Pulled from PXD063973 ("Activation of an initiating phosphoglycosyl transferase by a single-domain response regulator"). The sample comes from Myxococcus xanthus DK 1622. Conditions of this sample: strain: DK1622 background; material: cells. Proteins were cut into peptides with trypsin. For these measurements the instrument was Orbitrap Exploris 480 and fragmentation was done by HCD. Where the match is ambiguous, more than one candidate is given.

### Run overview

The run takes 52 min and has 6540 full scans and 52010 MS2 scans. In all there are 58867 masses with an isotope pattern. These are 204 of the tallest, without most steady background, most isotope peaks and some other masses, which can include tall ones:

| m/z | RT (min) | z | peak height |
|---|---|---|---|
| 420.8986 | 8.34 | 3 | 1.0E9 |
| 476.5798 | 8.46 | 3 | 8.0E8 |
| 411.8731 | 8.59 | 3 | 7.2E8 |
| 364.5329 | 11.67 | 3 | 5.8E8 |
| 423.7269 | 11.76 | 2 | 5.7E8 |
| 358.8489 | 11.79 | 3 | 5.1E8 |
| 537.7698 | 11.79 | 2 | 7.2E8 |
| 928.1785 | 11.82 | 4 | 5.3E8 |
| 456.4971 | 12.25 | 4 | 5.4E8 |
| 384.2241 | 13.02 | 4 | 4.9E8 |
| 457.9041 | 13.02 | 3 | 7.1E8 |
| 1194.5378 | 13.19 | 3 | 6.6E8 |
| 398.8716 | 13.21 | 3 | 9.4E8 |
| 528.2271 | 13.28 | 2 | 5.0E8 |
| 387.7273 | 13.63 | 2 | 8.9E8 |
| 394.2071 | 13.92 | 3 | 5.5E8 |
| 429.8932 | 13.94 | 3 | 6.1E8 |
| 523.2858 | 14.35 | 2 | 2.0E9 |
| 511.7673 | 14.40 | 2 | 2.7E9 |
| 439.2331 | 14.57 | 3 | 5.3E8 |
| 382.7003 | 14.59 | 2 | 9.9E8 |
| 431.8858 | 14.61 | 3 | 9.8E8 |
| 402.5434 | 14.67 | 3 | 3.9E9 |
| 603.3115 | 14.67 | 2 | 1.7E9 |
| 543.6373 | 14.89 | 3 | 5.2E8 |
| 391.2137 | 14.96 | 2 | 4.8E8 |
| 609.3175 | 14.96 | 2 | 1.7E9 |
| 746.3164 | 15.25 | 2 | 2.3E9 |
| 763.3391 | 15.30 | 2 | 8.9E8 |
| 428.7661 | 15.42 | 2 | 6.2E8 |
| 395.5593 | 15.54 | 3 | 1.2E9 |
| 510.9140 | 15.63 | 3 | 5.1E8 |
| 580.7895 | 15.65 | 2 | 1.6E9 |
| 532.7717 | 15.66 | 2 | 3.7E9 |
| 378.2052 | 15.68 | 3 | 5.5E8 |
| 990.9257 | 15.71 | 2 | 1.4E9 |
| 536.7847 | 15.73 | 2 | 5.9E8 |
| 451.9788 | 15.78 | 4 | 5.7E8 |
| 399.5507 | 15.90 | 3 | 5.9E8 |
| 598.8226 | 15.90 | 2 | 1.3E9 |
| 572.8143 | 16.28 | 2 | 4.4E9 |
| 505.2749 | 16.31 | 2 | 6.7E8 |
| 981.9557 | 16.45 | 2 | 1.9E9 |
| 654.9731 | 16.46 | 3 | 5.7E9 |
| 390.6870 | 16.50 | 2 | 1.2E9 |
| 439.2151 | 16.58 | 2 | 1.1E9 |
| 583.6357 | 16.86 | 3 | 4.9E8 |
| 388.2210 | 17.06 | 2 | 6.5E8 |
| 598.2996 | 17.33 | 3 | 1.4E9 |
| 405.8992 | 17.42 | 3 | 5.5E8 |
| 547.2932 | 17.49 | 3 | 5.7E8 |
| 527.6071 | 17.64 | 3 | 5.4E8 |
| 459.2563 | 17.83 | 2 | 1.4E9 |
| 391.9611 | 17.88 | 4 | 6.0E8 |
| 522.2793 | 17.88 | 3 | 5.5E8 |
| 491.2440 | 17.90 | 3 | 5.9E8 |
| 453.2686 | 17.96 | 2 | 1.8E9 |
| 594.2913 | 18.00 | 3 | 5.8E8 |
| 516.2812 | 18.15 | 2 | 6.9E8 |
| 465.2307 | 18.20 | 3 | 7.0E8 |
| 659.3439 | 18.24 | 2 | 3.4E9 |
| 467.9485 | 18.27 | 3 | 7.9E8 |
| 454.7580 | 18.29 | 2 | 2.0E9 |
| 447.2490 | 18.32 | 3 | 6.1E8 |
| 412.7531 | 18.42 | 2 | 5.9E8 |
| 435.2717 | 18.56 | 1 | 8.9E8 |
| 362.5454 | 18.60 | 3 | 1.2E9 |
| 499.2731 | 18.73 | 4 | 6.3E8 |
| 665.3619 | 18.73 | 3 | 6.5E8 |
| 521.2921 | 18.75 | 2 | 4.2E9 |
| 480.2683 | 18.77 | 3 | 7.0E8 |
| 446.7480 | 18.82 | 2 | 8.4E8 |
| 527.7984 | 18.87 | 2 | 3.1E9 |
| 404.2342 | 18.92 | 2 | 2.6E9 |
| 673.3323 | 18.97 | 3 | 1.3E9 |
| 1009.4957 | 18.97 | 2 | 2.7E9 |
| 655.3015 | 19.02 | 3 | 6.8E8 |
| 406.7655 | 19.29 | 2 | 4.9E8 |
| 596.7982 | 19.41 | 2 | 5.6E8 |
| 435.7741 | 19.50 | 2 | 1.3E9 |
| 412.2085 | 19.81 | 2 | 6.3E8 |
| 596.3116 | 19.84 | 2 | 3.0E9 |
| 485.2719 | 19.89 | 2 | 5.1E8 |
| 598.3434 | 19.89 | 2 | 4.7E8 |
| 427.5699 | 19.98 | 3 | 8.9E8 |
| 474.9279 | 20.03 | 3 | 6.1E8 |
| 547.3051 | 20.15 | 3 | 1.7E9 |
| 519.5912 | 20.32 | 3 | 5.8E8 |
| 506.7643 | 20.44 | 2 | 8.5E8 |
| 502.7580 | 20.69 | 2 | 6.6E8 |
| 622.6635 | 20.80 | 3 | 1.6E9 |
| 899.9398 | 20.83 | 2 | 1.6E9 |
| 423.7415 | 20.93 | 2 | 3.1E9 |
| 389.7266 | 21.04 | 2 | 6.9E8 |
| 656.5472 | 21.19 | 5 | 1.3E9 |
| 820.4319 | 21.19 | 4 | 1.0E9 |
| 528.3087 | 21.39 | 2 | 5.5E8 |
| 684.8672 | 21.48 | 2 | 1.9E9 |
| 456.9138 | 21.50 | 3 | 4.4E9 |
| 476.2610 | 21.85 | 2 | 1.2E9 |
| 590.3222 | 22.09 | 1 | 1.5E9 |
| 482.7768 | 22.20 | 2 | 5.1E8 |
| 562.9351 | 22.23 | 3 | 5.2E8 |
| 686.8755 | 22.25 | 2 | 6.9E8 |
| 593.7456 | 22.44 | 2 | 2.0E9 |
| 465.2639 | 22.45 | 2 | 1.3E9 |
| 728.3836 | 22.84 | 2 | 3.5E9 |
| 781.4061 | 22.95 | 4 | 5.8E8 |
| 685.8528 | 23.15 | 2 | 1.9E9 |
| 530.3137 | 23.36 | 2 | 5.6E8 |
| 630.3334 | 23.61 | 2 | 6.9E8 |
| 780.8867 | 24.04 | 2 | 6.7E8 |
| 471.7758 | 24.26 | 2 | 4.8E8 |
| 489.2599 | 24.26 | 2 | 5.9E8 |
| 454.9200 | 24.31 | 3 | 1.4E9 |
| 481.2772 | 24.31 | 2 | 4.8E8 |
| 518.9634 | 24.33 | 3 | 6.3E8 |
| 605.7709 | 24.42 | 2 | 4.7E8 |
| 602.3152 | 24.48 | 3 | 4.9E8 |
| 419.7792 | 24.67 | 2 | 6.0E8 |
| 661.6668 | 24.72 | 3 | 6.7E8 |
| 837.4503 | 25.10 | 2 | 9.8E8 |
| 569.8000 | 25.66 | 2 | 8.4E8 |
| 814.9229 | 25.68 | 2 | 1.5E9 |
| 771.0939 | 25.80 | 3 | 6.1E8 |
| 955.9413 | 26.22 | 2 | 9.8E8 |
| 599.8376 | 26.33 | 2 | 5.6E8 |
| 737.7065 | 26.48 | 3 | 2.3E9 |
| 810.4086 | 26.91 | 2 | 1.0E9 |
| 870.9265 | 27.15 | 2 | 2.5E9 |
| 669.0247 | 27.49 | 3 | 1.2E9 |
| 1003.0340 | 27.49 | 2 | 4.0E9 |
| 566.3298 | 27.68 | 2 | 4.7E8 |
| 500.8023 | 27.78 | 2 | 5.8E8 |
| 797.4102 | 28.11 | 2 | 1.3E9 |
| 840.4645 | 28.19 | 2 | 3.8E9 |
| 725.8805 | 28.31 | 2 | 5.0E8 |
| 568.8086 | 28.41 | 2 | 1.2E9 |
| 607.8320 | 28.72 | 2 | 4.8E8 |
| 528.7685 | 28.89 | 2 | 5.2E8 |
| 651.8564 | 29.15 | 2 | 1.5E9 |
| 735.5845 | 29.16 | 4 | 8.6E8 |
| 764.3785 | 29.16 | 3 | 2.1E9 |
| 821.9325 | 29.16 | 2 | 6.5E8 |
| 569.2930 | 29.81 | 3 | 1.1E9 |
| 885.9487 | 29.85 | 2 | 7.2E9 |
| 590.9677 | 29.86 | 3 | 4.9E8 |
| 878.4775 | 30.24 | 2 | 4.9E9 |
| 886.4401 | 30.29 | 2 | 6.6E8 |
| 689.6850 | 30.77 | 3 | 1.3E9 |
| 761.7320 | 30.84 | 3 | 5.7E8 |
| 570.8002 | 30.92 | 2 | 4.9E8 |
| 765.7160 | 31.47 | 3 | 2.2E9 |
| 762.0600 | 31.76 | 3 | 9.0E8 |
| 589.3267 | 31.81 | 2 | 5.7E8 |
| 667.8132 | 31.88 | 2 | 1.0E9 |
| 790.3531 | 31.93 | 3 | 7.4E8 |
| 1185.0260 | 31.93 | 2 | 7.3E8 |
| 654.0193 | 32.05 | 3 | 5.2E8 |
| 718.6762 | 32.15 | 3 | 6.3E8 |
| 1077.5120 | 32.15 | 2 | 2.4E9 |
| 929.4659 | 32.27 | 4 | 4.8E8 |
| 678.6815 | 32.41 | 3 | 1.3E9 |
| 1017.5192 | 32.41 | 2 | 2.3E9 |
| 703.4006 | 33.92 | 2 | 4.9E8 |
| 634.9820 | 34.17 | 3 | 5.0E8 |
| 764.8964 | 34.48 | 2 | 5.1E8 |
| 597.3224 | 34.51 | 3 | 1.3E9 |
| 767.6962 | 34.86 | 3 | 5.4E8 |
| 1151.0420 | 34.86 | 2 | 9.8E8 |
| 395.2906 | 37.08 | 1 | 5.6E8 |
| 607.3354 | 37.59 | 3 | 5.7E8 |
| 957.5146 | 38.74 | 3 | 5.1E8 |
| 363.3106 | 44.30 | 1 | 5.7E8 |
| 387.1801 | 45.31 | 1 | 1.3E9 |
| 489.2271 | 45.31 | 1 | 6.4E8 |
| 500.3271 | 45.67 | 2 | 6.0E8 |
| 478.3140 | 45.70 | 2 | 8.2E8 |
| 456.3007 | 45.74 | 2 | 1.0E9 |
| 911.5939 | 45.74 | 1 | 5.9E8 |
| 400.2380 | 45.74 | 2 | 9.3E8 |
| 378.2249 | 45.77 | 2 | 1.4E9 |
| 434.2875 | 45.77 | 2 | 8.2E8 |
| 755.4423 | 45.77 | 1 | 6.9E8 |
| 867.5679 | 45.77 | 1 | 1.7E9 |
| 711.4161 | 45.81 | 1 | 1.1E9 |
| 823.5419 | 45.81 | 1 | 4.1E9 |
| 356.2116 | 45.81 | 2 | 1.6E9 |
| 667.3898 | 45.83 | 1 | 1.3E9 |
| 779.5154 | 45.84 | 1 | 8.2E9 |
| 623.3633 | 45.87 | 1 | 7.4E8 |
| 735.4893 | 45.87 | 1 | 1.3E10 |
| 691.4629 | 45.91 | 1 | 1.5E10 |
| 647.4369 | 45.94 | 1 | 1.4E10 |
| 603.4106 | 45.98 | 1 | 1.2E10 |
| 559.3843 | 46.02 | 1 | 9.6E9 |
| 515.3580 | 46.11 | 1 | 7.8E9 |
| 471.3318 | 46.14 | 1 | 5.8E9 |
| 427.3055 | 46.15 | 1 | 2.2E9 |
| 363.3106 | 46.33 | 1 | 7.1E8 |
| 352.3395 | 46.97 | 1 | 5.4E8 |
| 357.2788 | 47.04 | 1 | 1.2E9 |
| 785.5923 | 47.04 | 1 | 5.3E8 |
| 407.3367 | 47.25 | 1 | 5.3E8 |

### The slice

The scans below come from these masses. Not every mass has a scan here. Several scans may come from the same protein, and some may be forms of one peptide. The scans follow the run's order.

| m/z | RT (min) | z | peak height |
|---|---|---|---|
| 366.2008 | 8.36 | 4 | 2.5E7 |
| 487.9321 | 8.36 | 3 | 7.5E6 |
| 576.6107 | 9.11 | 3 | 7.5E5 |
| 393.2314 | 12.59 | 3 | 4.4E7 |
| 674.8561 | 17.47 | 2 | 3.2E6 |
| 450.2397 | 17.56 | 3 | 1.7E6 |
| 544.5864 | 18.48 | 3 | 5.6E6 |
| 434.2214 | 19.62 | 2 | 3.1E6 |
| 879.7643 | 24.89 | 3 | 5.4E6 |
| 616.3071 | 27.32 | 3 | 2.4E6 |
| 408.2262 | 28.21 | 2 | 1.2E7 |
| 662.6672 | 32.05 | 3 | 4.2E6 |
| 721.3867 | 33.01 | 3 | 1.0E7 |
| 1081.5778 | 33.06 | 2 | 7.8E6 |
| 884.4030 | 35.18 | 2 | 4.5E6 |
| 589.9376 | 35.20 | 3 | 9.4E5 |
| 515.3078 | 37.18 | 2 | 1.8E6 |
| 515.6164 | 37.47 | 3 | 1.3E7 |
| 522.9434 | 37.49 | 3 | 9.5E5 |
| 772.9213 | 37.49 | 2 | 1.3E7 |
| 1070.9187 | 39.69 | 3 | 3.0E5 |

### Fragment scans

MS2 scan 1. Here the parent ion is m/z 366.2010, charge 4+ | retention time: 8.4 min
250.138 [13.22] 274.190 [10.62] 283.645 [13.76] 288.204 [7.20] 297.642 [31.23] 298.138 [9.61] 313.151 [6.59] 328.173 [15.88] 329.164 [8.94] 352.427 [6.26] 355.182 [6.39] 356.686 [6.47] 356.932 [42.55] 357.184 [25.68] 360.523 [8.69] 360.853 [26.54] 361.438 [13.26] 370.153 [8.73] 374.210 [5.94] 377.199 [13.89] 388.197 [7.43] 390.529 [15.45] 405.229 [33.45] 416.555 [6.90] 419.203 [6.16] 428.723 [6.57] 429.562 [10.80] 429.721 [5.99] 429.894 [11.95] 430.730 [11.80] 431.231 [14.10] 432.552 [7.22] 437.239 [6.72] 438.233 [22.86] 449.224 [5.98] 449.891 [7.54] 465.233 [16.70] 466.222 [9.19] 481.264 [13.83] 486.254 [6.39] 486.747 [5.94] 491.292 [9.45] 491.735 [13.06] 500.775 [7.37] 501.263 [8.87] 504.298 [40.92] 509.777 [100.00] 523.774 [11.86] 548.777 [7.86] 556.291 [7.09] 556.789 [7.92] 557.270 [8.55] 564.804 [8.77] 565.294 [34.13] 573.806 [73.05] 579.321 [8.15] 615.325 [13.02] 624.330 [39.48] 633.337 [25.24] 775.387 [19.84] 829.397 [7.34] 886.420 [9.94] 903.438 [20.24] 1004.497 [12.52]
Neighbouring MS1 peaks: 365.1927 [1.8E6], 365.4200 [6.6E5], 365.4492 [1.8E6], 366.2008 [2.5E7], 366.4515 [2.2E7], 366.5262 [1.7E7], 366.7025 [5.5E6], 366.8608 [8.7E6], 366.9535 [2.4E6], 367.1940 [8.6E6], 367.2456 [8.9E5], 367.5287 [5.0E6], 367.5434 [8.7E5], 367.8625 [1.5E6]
Peptide matches:
1) LTTQGPREPTHPK, fairly confident
From: Peptide chain release factor 3 (prfC, Q1CZP6)
Fragment assignments:
y11³⁺ 416.555
y8²⁺ 481.264
y9-H2O²⁺ 500.775
b5 501.263
y9²⁺ 509.777
y10-H2O²⁺ 564.804
y10-NH3²⁺ 565.294
y10²⁺ 573.806
y5 579.321
y11-H2O²⁺ 615.325
y11²⁺ 624.330
Probable co-eluting peptide: RGNHEVMVR, 3+, precursor 366.53. Ions: y2 274.190, b3 328.173, y3 405.229, b4 465.233, y4 504.298, y5 633.337

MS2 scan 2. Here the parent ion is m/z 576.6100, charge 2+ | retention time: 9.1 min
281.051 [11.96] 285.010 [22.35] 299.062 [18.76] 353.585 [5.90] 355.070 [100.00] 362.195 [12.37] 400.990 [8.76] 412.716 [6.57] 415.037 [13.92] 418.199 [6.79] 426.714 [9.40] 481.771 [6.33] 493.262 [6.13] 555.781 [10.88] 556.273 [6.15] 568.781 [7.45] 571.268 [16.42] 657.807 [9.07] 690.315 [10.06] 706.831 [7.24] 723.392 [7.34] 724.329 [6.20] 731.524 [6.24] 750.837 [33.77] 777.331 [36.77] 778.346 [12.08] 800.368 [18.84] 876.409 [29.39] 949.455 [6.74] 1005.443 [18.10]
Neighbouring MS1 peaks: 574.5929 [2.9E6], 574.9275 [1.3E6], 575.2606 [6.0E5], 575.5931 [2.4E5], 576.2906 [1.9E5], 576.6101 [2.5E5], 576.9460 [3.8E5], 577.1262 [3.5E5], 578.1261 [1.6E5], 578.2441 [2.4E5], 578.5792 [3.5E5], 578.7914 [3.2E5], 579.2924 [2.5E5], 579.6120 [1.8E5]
Peptide matches: unidentified

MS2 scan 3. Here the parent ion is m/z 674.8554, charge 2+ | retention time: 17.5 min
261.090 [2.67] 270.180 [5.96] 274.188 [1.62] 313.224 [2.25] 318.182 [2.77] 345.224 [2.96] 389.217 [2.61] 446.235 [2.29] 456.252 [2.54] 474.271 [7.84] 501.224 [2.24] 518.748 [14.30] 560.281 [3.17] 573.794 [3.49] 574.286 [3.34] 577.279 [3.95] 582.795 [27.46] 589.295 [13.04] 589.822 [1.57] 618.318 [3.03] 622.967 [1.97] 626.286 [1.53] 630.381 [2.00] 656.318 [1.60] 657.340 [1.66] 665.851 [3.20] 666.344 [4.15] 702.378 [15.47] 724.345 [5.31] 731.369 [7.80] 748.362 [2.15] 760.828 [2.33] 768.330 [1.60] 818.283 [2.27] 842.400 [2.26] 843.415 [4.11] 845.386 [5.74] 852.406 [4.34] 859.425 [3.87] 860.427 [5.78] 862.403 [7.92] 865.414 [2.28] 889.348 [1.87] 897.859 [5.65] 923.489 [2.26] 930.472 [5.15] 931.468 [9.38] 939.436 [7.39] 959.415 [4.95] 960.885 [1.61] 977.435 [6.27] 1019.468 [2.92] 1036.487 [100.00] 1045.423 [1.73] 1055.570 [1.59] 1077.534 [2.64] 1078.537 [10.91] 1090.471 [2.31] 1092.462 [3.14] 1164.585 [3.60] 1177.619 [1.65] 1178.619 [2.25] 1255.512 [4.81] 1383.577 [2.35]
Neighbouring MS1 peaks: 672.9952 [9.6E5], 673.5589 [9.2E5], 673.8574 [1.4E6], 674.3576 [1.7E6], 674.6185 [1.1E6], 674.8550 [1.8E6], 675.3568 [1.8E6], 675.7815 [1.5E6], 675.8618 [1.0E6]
Peptide matches:
1) LAKPSQFMAAER, confident
From: Peptide chain release factor 3 (prfC, Q1CZP6)
Fragment assignments:
b3 313.224
y4 446.235
y9²⁺ 518.748
y10-H2O²⁺ 573.794
y10-NH3²⁺ 574.286
y5 577.279
y10²⁺ 582.795
y11²⁺ 618.318
precursor-H2O²⁺ 665.851
precursor-NH3²⁺ 666.344
y6 724.345
y7 852.406
y8 939.436
y9-NH3 1019.468
y9 1036.487
y10 1164.585

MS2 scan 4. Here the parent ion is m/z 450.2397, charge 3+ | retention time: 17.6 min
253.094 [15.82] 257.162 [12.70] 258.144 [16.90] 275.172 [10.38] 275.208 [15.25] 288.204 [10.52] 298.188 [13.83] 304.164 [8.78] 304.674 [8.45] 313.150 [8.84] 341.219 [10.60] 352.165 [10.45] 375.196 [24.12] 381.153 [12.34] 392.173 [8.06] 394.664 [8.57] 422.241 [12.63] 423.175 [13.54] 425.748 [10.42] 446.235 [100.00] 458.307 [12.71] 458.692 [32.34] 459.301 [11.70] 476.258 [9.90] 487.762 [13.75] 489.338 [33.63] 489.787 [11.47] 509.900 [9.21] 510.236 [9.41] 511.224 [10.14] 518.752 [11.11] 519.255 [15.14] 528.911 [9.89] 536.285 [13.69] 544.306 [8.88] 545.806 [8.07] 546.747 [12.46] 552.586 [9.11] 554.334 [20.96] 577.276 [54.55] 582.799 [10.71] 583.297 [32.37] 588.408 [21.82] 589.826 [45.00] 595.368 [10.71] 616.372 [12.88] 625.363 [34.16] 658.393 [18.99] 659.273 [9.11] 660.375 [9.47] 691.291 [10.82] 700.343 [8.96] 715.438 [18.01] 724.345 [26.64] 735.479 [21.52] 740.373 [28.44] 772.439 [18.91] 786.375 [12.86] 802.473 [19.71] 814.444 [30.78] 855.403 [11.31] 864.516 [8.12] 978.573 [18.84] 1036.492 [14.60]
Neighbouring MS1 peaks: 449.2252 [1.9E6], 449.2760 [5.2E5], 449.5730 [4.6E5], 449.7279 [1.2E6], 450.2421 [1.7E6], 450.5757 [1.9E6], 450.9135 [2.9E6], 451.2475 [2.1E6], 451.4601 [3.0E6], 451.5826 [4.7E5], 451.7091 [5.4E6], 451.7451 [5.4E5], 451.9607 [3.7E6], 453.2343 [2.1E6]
Same neutral mass as scan 3, in a different charge state and at about the same time. Recurring here: that scan's y4, y5, y6, y9, y9²⁺ and y10²⁺.
Peptide matches:
1) LAKPSQFMAAER, confident
From: Peptide chain release factor 3 (prfC, Q1CZP6)
Fragment assignments:
y2 304.164
b6-NH3²⁺ 304.674
int. PSQ 313.150
y3 375.196
y4 446.235
b9²⁺ 487.762
y9-NH3²⁺ 510.236
y9²⁺ 518.752
y5 577.276
y10²⁺ 582.799
b6 625.363
y6 724.345
b7 772.439
y9 1036.492

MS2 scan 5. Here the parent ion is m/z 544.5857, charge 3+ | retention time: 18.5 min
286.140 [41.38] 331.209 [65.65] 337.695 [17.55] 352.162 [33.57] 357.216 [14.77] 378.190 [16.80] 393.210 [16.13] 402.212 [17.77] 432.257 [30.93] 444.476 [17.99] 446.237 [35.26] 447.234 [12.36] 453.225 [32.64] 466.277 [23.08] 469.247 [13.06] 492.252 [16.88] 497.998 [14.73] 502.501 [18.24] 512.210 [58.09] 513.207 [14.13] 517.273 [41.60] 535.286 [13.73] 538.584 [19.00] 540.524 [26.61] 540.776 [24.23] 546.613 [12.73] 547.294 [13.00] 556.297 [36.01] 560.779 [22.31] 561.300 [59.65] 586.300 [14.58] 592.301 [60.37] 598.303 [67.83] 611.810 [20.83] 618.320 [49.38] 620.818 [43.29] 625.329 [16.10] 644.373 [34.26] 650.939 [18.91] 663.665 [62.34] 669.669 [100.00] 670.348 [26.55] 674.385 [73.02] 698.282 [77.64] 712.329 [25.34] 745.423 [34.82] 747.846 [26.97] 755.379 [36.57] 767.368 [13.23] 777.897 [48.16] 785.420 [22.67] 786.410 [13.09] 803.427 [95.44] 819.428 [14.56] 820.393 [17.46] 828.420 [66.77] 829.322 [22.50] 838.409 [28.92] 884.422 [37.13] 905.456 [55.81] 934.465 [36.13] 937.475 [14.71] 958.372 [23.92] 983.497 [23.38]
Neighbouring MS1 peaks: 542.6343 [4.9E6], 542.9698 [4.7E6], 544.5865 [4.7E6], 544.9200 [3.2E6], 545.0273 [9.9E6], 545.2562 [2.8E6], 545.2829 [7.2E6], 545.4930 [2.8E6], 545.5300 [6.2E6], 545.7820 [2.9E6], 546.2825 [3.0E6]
Peptide matches:
1) HATSDWMELEKER, confident
From: Peptide chain release factor 3 (prfC, Q1CZP6)
Fragment assignments:
y5²⁺ 337.695
y6-H2O²⁺ 393.210
y6²⁺ 402.212
y3 432.257
b5 512.210
precursor-H2O³⁺ 538.584
y8²⁺ 560.779
y4 561.300
y5 674.385
b6 698.282
y11²⁺ 712.329
y12²⁺ 747.846
y6-H2O 785.420
y6-NH3 786.410
y6 803.427
b7 829.322
y7 934.465
b8 958.372
Probable co-eluting peptide: GIDVHTGSAVEKVEHTADGVR, 4+, precursor 545.03. Ions: b3 286.140, y3 331.209, y4 446.237, y5 517.273, y6 618.320, y7 755.379, b8 767.368, b9 838.409, y8 884.422, b10 937.475, y9 983.497

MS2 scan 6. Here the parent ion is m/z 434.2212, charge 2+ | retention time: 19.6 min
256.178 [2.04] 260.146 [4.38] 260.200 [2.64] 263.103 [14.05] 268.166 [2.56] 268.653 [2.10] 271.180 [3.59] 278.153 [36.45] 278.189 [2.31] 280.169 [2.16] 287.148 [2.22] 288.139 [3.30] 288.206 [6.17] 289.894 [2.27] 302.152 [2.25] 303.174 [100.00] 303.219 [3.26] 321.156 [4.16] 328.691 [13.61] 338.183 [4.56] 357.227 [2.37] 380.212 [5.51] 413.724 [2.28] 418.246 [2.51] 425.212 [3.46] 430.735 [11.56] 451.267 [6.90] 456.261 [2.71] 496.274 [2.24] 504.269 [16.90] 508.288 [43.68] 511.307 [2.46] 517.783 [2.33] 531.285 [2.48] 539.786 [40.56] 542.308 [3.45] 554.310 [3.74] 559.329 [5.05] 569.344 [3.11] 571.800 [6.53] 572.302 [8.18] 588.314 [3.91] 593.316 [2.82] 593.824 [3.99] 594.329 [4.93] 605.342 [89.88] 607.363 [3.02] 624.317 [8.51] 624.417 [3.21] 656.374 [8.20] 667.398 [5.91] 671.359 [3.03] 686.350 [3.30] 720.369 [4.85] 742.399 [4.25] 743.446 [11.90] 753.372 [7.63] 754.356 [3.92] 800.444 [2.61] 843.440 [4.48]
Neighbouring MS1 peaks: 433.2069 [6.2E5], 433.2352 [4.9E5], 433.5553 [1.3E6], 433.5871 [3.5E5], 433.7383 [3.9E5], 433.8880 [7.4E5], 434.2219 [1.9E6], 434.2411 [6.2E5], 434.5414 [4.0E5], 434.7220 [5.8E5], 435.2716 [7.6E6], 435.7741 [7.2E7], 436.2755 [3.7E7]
Peptide matches:
1) FDPGLYR, confident
From: Peptide chain release factor 3 (prfC, Q1CZP6)
Fragment assignments:
b2 263.103
int. PGL 268.166
y5²⁺ 303.174
y2-NH3 321.156
y2 338.183
y3 451.267
y4 508.288
y5-NH3 588.314
y5 605.342
y6 720.369

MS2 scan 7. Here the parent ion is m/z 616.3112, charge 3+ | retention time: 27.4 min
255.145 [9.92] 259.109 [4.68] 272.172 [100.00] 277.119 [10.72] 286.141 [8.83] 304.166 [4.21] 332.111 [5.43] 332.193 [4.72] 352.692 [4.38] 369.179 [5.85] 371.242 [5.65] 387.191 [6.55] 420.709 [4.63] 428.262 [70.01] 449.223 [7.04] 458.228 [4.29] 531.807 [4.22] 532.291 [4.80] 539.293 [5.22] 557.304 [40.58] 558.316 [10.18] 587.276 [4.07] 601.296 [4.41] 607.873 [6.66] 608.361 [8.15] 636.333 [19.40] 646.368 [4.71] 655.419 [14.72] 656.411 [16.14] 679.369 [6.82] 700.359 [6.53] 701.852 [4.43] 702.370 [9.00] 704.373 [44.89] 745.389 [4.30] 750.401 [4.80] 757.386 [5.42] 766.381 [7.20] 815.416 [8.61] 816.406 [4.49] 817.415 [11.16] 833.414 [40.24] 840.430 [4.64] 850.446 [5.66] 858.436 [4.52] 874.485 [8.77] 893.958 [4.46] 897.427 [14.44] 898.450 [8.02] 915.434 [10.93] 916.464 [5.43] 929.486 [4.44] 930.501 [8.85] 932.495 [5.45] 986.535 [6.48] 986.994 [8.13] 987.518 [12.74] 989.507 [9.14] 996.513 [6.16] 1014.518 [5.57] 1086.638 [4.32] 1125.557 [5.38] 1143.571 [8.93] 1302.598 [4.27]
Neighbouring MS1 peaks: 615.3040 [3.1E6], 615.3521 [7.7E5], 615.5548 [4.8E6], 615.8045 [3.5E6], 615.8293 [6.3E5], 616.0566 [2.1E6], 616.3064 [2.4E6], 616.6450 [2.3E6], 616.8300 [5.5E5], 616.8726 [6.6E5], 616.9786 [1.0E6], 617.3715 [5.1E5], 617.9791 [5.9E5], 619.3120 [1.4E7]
Peptide matches:
1) IGDTLAEGTGVEFEGVPR, confident
From: Peptide chain release factor 3 (prfC, Q1CZP6)
Fragment assignments:
y2-NH3 255.145
int. EF-H2O 259.109
y2 272.172
int. EF 277.119
b3 286.141
y6²⁺ 352.692
b4-H2O 369.179
y3 371.242
b4 387.191
y4 428.262
y8-NH3²⁺ 458.228
y5-H2O 539.293
y5 557.304
b7 700.359
y6 704.373
b8 757.386
y7-H2O 815.416
y7 833.414
b9 858.436
b10-H2O 897.427
b10 915.434
y8 932.495
y9 989.507
b11-H2O 996.513
b11 1014.518
b12-H2O 1125.557
b12 1143.571

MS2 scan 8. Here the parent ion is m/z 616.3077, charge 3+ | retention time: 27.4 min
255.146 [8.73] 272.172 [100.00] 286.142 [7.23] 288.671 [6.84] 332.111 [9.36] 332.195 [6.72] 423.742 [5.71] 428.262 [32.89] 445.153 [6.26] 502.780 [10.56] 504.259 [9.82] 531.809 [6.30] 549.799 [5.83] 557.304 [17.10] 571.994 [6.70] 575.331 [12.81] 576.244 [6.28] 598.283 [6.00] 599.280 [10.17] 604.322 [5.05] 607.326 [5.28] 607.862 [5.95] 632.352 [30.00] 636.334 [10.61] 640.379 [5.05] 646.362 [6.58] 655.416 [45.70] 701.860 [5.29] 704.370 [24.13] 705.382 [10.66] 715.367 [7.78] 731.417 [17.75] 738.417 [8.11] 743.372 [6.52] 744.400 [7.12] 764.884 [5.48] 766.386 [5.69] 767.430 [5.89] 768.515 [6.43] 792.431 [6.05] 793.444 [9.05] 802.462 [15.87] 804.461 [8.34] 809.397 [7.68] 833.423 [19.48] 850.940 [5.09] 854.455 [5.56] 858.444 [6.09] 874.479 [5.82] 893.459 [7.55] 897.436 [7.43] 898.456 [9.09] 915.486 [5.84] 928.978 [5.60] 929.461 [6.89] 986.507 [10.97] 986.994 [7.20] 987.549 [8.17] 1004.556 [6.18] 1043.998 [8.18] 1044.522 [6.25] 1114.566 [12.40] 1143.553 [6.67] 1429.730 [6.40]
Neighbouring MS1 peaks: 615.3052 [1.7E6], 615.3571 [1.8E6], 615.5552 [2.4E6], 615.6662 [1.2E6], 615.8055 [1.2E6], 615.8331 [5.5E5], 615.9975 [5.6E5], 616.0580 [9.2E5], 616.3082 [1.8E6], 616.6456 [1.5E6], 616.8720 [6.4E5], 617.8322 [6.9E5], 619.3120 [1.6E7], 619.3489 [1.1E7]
The same precursor as scan 7 and at about the same time. Shared peaks include that scan's b3, b12, y2, y4, y5, y6 and y7.
Peptide matches:
1) IGDTLAEGTGVEFEGVPR, fairly confident
From: Peptide chain release factor 3 (prfC, Q1CZP6)
Fragment assignments:
y2-NH3 255.146
y2 272.172
b3 286.142
y4 428.262
y5 557.304
y6 704.370
y7 833.423
b10-H2O 897.436
b12 1143.553

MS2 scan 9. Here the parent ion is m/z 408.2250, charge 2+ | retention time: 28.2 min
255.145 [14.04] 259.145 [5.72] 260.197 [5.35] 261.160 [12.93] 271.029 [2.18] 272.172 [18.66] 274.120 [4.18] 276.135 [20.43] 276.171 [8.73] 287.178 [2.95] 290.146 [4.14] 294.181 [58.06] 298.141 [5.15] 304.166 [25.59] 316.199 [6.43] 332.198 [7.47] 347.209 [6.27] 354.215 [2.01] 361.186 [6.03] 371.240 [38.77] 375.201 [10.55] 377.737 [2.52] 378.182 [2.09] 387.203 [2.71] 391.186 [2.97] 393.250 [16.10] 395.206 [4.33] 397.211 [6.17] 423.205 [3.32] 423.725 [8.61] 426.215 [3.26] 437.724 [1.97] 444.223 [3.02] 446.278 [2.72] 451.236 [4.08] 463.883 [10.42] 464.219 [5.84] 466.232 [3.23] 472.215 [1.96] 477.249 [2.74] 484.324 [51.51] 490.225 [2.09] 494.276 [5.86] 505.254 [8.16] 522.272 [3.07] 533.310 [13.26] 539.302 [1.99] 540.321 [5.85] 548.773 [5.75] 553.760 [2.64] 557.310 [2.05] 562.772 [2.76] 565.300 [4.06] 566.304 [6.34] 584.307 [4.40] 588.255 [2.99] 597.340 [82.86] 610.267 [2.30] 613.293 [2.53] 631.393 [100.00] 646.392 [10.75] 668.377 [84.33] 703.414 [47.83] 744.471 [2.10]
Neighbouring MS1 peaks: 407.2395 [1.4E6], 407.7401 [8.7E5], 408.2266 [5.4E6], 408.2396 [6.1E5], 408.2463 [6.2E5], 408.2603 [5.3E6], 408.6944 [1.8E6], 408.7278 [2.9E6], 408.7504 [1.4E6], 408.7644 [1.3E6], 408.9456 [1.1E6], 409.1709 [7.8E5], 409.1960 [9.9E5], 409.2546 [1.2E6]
Peptide matches:
1) FAGFVFK, confident
From: Peptide chain release factor 3 (prfC, Q1CZP6)
Fragment assignments:
b3 276.135
y2-H2O 276.171
y2 294.181
int. GFV 304.166
int. AGFV 375.201
y3 393.250
a4 395.206
b4 423.205
int. GFVF 451.236
a5 494.276
b5 522.272
y4 540.321
y5 597.340
y6 668.377
Probable co-eluting peptide: ALFLVPR, 2+, precursor 408.26. Ions: y2 272.172, b3 332.198, y3 371.240, y4 484.324, y5 631.393

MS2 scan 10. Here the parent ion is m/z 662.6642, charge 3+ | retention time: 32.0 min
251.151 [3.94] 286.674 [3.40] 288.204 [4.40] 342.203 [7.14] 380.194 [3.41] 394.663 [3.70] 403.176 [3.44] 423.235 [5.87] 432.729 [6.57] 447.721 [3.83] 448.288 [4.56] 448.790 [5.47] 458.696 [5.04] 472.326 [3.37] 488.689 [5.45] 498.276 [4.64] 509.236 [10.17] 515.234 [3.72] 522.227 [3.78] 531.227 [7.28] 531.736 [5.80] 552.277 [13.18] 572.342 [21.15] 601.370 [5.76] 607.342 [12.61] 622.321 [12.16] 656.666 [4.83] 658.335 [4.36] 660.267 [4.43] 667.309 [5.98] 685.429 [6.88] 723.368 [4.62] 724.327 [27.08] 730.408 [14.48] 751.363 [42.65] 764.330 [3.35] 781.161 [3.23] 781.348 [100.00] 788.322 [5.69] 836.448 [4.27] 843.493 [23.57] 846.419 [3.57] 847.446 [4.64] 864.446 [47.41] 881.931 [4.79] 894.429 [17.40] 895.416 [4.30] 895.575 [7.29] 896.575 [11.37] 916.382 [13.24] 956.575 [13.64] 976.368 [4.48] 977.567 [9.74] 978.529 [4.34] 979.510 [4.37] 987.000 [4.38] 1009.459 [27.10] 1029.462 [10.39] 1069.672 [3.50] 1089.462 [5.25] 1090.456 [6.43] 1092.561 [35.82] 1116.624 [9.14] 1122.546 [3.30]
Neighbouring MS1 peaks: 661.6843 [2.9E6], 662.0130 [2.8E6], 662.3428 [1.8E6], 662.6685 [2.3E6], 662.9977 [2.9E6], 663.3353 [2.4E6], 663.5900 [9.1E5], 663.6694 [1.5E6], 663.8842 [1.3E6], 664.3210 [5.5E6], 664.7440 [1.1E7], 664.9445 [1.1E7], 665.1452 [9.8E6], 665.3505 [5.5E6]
Peptide matches:
1) LHEEIELLDIGGDEFTR, confident
From: Peptide chain release factor 3 (prfC, Q1CZP6)
Fragment assignments:
b2 251.151
int. LLD 342.203
b3 380.194
y3 423.235
b7²⁺ 432.729
y8²⁺ 447.721
b4 509.236
y4 552.277
b5 622.321
precursor-H2O³⁺ 656.666
y5 667.309
a6 723.368
y6 724.327
b6 751.363
y7 781.348
a7 836.448
b7 864.446
y8 894.429
y9 1009.459
b9 1092.561
y10 1122.546
Probable co-eluting peptide: THEYEQQLIIEEAILR, 3+, precursor 662.35. Ions: y2 288.204, y4 472.326, y5 601.370, b5 660.267, y6 730.408, b6 788.322, y7 843.493, b7 916.382, y8 956.575, b8 1029.462

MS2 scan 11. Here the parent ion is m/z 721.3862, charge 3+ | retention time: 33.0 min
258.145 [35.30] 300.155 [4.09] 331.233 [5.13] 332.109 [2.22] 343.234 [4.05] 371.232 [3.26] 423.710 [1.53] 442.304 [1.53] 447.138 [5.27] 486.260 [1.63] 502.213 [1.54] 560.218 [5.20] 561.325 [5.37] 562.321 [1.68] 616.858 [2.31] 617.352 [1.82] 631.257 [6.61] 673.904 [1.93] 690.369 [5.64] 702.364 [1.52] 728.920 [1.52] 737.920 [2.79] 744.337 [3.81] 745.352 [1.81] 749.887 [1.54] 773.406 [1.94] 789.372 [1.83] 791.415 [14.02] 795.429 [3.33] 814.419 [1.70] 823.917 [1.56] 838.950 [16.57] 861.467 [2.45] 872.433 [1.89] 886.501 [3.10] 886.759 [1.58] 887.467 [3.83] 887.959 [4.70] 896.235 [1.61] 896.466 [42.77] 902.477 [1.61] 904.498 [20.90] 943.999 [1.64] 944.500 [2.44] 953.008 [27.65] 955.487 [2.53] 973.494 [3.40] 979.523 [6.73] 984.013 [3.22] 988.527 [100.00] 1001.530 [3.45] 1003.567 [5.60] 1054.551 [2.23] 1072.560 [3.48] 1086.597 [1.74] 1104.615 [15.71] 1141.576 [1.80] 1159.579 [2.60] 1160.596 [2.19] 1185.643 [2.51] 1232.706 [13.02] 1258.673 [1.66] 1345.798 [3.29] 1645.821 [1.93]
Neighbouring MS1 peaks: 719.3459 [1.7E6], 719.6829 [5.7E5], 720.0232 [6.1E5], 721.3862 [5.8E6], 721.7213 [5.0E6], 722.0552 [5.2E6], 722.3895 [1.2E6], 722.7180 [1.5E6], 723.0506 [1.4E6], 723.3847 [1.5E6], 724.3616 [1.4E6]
Peptide matches:
1) SVAIDSDEIKTVLTETELAK, confident
From: Peptide chain release factor 3 (prfC, Q1CZP6)
Fragment assignments:
b3 258.145
int. AID 300.155
y3 331.233
int. SDE 332.109
a4 343.234
b4 371.232
int. IKTV 442.304
int. DSDE 447.138
b5 486.260
y5 561.325
y11²⁺ 616.858
y6 690.369
y13-H2O²⁺ 728.920
y13²⁺ 737.920
y7-H2O 773.406
y7 791.415
y14²⁺ 795.429
y15²⁺ 838.950
y8-NH3 887.467
y16-NH3²⁺ 887.959
y16²⁺ 896.466
y8 904.498
y17-H2O²⁺ 943.999
y17-NH3²⁺ 944.500
y17²⁺ 953.008
y18-H2O²⁺ 979.523
y18²⁺ 988.527
y9 1003.567
y10-H2O 1086.597
y10 1104.615
b11-H2O 1141.576
b11 1159.579
y11 1232.706
y12 1345.798

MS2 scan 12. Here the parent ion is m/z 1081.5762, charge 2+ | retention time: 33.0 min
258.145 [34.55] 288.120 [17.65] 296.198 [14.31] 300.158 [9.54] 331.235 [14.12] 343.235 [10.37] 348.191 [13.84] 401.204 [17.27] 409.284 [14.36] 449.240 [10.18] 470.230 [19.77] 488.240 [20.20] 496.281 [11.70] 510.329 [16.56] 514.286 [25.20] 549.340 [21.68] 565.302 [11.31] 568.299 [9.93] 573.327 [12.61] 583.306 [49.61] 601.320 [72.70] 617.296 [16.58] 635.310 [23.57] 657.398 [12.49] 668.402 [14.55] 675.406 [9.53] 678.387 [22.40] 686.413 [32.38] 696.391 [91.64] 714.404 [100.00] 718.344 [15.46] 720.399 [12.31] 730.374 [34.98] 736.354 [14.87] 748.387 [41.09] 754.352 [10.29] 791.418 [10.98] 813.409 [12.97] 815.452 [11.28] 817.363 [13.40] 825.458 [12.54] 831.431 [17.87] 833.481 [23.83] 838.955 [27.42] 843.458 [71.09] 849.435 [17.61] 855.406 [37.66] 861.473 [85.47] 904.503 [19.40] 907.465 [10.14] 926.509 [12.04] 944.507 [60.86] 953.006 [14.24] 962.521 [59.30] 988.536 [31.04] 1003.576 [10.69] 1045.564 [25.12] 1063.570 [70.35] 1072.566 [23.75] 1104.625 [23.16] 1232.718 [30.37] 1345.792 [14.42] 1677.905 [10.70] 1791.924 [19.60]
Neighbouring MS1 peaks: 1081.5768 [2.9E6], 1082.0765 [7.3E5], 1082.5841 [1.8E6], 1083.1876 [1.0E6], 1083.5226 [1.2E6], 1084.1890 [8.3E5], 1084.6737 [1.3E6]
Same neutral mass as scan 11, at another charge and at about the same time. Recurring here: scan 11's y8, y9, y10, y11, y12, y15²⁺, y17²⁺ and y18²⁺.
Peptide matches:
1) SVAIDSDEIKTVLTETELAK, confident
From: Peptide chain release factor 3 (prfC, Q1CZP6)
Fragment assignments:
b3 258.145
int. AID 300.158
y3 331.235
int. IKT 343.235
y7 791.418
b8 817.363
y15²⁺ 838.955
y8 904.503
b17-H2O²⁺ 907.465
y17-NH3²⁺ 944.507
y17²⁺ 953.006
y18²⁺ 988.536
y9 1003.576
precursor-H2O²⁺ 1072.566
y10 1104.625
y11 1232.718
y12 1345.792
y16 1791.924

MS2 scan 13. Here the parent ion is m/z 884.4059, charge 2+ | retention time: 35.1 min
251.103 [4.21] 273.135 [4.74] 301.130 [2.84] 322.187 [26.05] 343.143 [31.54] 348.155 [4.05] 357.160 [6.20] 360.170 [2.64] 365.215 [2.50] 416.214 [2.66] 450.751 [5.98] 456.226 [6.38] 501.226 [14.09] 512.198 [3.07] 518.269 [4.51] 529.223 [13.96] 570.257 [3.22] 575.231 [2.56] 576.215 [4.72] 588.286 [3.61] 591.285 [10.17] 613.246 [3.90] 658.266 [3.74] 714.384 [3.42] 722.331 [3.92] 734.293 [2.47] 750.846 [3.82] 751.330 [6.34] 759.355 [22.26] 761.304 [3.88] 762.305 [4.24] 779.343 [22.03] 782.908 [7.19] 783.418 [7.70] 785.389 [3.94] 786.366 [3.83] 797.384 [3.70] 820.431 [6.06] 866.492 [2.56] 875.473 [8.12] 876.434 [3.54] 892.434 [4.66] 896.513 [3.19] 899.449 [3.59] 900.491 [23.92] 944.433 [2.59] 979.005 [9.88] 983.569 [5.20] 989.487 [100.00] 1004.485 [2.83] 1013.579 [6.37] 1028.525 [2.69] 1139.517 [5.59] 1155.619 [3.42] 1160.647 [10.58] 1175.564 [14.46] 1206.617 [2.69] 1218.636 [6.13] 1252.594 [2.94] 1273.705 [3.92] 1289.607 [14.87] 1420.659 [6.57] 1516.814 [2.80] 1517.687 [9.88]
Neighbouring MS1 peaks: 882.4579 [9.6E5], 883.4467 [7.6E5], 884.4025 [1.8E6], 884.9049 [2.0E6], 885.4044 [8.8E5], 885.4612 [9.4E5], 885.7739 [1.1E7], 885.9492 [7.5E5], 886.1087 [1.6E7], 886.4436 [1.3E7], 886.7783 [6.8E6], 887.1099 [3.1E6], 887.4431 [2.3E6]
Peptide matches:
1) SYPMNWPIGMGPDFR, confident
From: Peptide chain release factor 3 (prfC, Q1CZP6)
Fragment assignments:
b2 251.103
int. NW-CO 273.135
int. NW 301.130
y2 322.187
int. PMN 343.143
b3 348.155
int. PIGMG 456.226
int. PMNW 529.223
b5-H2O 575.231
b5-NH3 576.215
y10²⁺ 588.286
y5 591.285
y6 722.331
y13-NH3²⁺ 750.846
y13²⁺ 759.355
b6-H2O 761.304
y7 779.343
y8 892.434
y9 989.487
y10 1175.564
y11 1289.607
y12 1420.659
y13 1517.687

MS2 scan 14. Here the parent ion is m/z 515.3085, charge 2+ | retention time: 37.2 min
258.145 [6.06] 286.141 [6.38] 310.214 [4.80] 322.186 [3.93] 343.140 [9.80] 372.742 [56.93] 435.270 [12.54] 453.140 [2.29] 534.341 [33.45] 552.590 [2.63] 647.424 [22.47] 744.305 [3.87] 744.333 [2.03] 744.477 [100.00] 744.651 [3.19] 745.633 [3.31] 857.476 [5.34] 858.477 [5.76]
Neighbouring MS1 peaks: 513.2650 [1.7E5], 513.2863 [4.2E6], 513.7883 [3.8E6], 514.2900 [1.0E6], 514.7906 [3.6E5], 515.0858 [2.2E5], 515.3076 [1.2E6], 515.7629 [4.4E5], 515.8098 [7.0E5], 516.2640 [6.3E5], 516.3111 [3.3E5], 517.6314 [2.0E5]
Peptide matches:
1) DGLPLVLFR, confident
From: Peptide chain release factor 3 (prfC, Q1CZP6)
Fragment assignments:
a3 258.145
b3 286.141
int. PLV 310.214
y2 322.186
y6²⁺ 372.742
y3 435.270
y4 534.341
y5 647.424
y6 744.477

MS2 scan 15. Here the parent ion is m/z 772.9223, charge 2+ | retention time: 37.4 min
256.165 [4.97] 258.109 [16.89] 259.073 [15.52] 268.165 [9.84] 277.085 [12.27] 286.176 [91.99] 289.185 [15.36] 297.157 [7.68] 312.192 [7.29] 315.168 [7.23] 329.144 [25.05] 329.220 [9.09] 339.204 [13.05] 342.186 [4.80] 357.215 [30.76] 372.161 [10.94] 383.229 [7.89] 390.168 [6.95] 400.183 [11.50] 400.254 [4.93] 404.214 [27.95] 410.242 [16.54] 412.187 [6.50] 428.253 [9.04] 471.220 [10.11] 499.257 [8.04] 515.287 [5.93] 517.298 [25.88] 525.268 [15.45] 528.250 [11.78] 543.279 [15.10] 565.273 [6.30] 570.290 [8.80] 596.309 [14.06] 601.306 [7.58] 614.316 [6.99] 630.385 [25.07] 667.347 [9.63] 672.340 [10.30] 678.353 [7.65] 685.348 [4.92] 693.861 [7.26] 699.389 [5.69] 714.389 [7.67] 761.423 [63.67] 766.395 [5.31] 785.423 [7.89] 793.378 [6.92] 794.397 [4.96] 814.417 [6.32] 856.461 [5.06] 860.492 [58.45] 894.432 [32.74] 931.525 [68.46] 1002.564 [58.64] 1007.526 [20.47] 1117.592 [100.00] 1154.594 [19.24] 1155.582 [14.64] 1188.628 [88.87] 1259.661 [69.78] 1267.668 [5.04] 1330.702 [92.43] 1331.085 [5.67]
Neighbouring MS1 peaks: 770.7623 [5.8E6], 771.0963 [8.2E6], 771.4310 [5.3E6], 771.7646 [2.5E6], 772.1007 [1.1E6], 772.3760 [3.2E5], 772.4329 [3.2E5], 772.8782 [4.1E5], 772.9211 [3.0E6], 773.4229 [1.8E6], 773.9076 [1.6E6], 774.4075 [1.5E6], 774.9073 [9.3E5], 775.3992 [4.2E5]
Peptide matches:
1) TLAAADAAVMLIDAAK, confident
From: Peptide chain release factor 3 (prfC, Q1CZP6)
Fragment assignments:
int. LAA 256.165
int. AAD 258.109
b3-H2O 268.165
b3 286.176
y3 289.185
int. AAAD 329.144
a4 329.220
b4-H2O 339.204
b4 357.215
a5 400.254
y4 404.214
b5-H2O 410.242
b5 428.253
y5 517.298
b6-H2O 525.268
b6 543.279
b7-H2O 596.309
b7 614.316
y6 630.385
b8-H2O 667.347
b8 685.348
y7 761.423
y8 860.492
y9 931.525
y10 1002.564
y11 1117.592
y12 1188.628
y13 1259.661
y14 1330.702

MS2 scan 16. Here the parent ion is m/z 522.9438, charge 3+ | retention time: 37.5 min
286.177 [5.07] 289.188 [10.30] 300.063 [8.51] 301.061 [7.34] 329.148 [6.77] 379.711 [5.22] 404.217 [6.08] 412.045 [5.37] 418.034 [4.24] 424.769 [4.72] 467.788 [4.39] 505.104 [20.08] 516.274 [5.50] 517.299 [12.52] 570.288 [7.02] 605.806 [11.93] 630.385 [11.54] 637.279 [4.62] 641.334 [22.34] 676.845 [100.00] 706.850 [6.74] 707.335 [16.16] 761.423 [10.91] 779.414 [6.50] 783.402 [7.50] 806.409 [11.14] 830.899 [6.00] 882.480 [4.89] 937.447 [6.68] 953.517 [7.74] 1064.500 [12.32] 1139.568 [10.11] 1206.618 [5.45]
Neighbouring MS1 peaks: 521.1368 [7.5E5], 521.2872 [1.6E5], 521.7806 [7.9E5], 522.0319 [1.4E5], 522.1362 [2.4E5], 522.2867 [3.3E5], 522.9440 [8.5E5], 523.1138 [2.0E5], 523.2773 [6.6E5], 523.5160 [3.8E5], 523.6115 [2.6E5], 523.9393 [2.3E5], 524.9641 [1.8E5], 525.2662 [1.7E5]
Against scan 15, this peptide measures about 21.98 Da heavier. Recurring here: scan 15's b3, y3, y4, y5, y6 and y7. Shifted by that mass: scan 15's b8 to 707.335, y11 to 1139.568.
Peptide matches:
1) TLAAADAAVMLIDAAK + a sodium ion in place of a proton (+21.982 Da) (site open), fairly confident
From: Peptide chain release factor 3 (prfC, Q1CZP6)
Fragment assignments:
b3 286.177
y3 289.188
y4 404.217
y5 517.299
y11²⁺ 570.288
y12²⁺ 605.806
y6 630.385
y13²⁺ 641.334
y14²⁺ 676.845
b8 707.335
y7 761.423
b9 806.409
b10 937.447
y11 1139.568

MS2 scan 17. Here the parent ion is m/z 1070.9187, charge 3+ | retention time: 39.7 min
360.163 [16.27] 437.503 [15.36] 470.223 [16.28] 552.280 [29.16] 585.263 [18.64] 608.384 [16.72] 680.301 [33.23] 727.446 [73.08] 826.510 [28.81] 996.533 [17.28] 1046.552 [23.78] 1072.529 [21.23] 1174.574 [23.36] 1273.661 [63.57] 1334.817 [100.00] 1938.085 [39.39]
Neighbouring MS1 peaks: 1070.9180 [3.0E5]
Peptide matches:
1) QADHDIPVAVGAVPFDGSVPAQLVVPLTLQR via the M+1 peak, tentative
From: isochorismate synthase (MXAN_3646, Q1D690), if the peptide is right
Fragment assignments:
b11²⁺ 552.280
b6 680.301
y6 727.446
y7 826.510
b12 1174.574
b13 1273.661
y12 1334.817

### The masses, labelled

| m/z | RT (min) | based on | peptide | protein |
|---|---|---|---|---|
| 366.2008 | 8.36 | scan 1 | LTTQGPREPTHPK | prfC |
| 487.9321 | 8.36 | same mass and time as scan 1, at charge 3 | LTTQGPREPTHPK | prfC |
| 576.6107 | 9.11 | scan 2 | unknown | - |
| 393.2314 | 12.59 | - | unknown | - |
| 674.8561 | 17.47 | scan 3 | LAKPSQFMAAER | prfC |
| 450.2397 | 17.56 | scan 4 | LAKPSQFMAAER | prfC |
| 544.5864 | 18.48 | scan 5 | HATSDWMELEKER | prfC |
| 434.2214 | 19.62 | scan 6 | FDPGLYR | prfC |
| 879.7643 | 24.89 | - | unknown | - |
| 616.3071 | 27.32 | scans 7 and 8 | IGDTLAEGTGVEFEGVPR | prfC |
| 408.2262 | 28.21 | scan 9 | FAGFVFK | prfC |
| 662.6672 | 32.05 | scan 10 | LHEEIELLDIGGDEFTR | prfC |
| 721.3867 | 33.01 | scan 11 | SVAIDSDEIKTVLTETELAK | prfC |
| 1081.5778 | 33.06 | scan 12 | SVAIDSDEIKTVLTETELAK | prfC |
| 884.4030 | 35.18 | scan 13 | SYPMNWPIGMGPDFR | prfC |
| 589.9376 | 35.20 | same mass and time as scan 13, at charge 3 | SYPMNWPIGMGPDFR | prfC |
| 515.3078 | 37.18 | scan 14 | DGLPLVLFR | prfC |
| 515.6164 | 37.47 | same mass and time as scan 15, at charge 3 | TLAAADAAVMLIDAAK | prfC |
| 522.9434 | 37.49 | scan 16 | TLAAADAAVMLIDAAK plus a sodium ion in place of a proton (+21.982 Da), site not determined | prfC |
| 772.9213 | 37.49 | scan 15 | TLAAADAAVMLIDAAK | prfC |
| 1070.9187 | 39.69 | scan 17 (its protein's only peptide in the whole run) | QADHDIPVAVGAVPFDGSVPAQLVVPLTLQR via the M+1 peak (uncertain) | isochorismate synthase (Q1D690), if the peptide is right (rests on one peptide) |

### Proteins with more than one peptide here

- Scans 1, 3, 4, 5, 6, 7, 8, 9, 10, 11, 12, 13, 14, 15 and 16: 11 peptides of Peptide chain release factor 3 (prfC, Q1CZP6). These scans cover residues 53-65, 101-116, 165-179, 207-243, 283-302, 342-353, 368-392 and 499-507 of its 541 residues.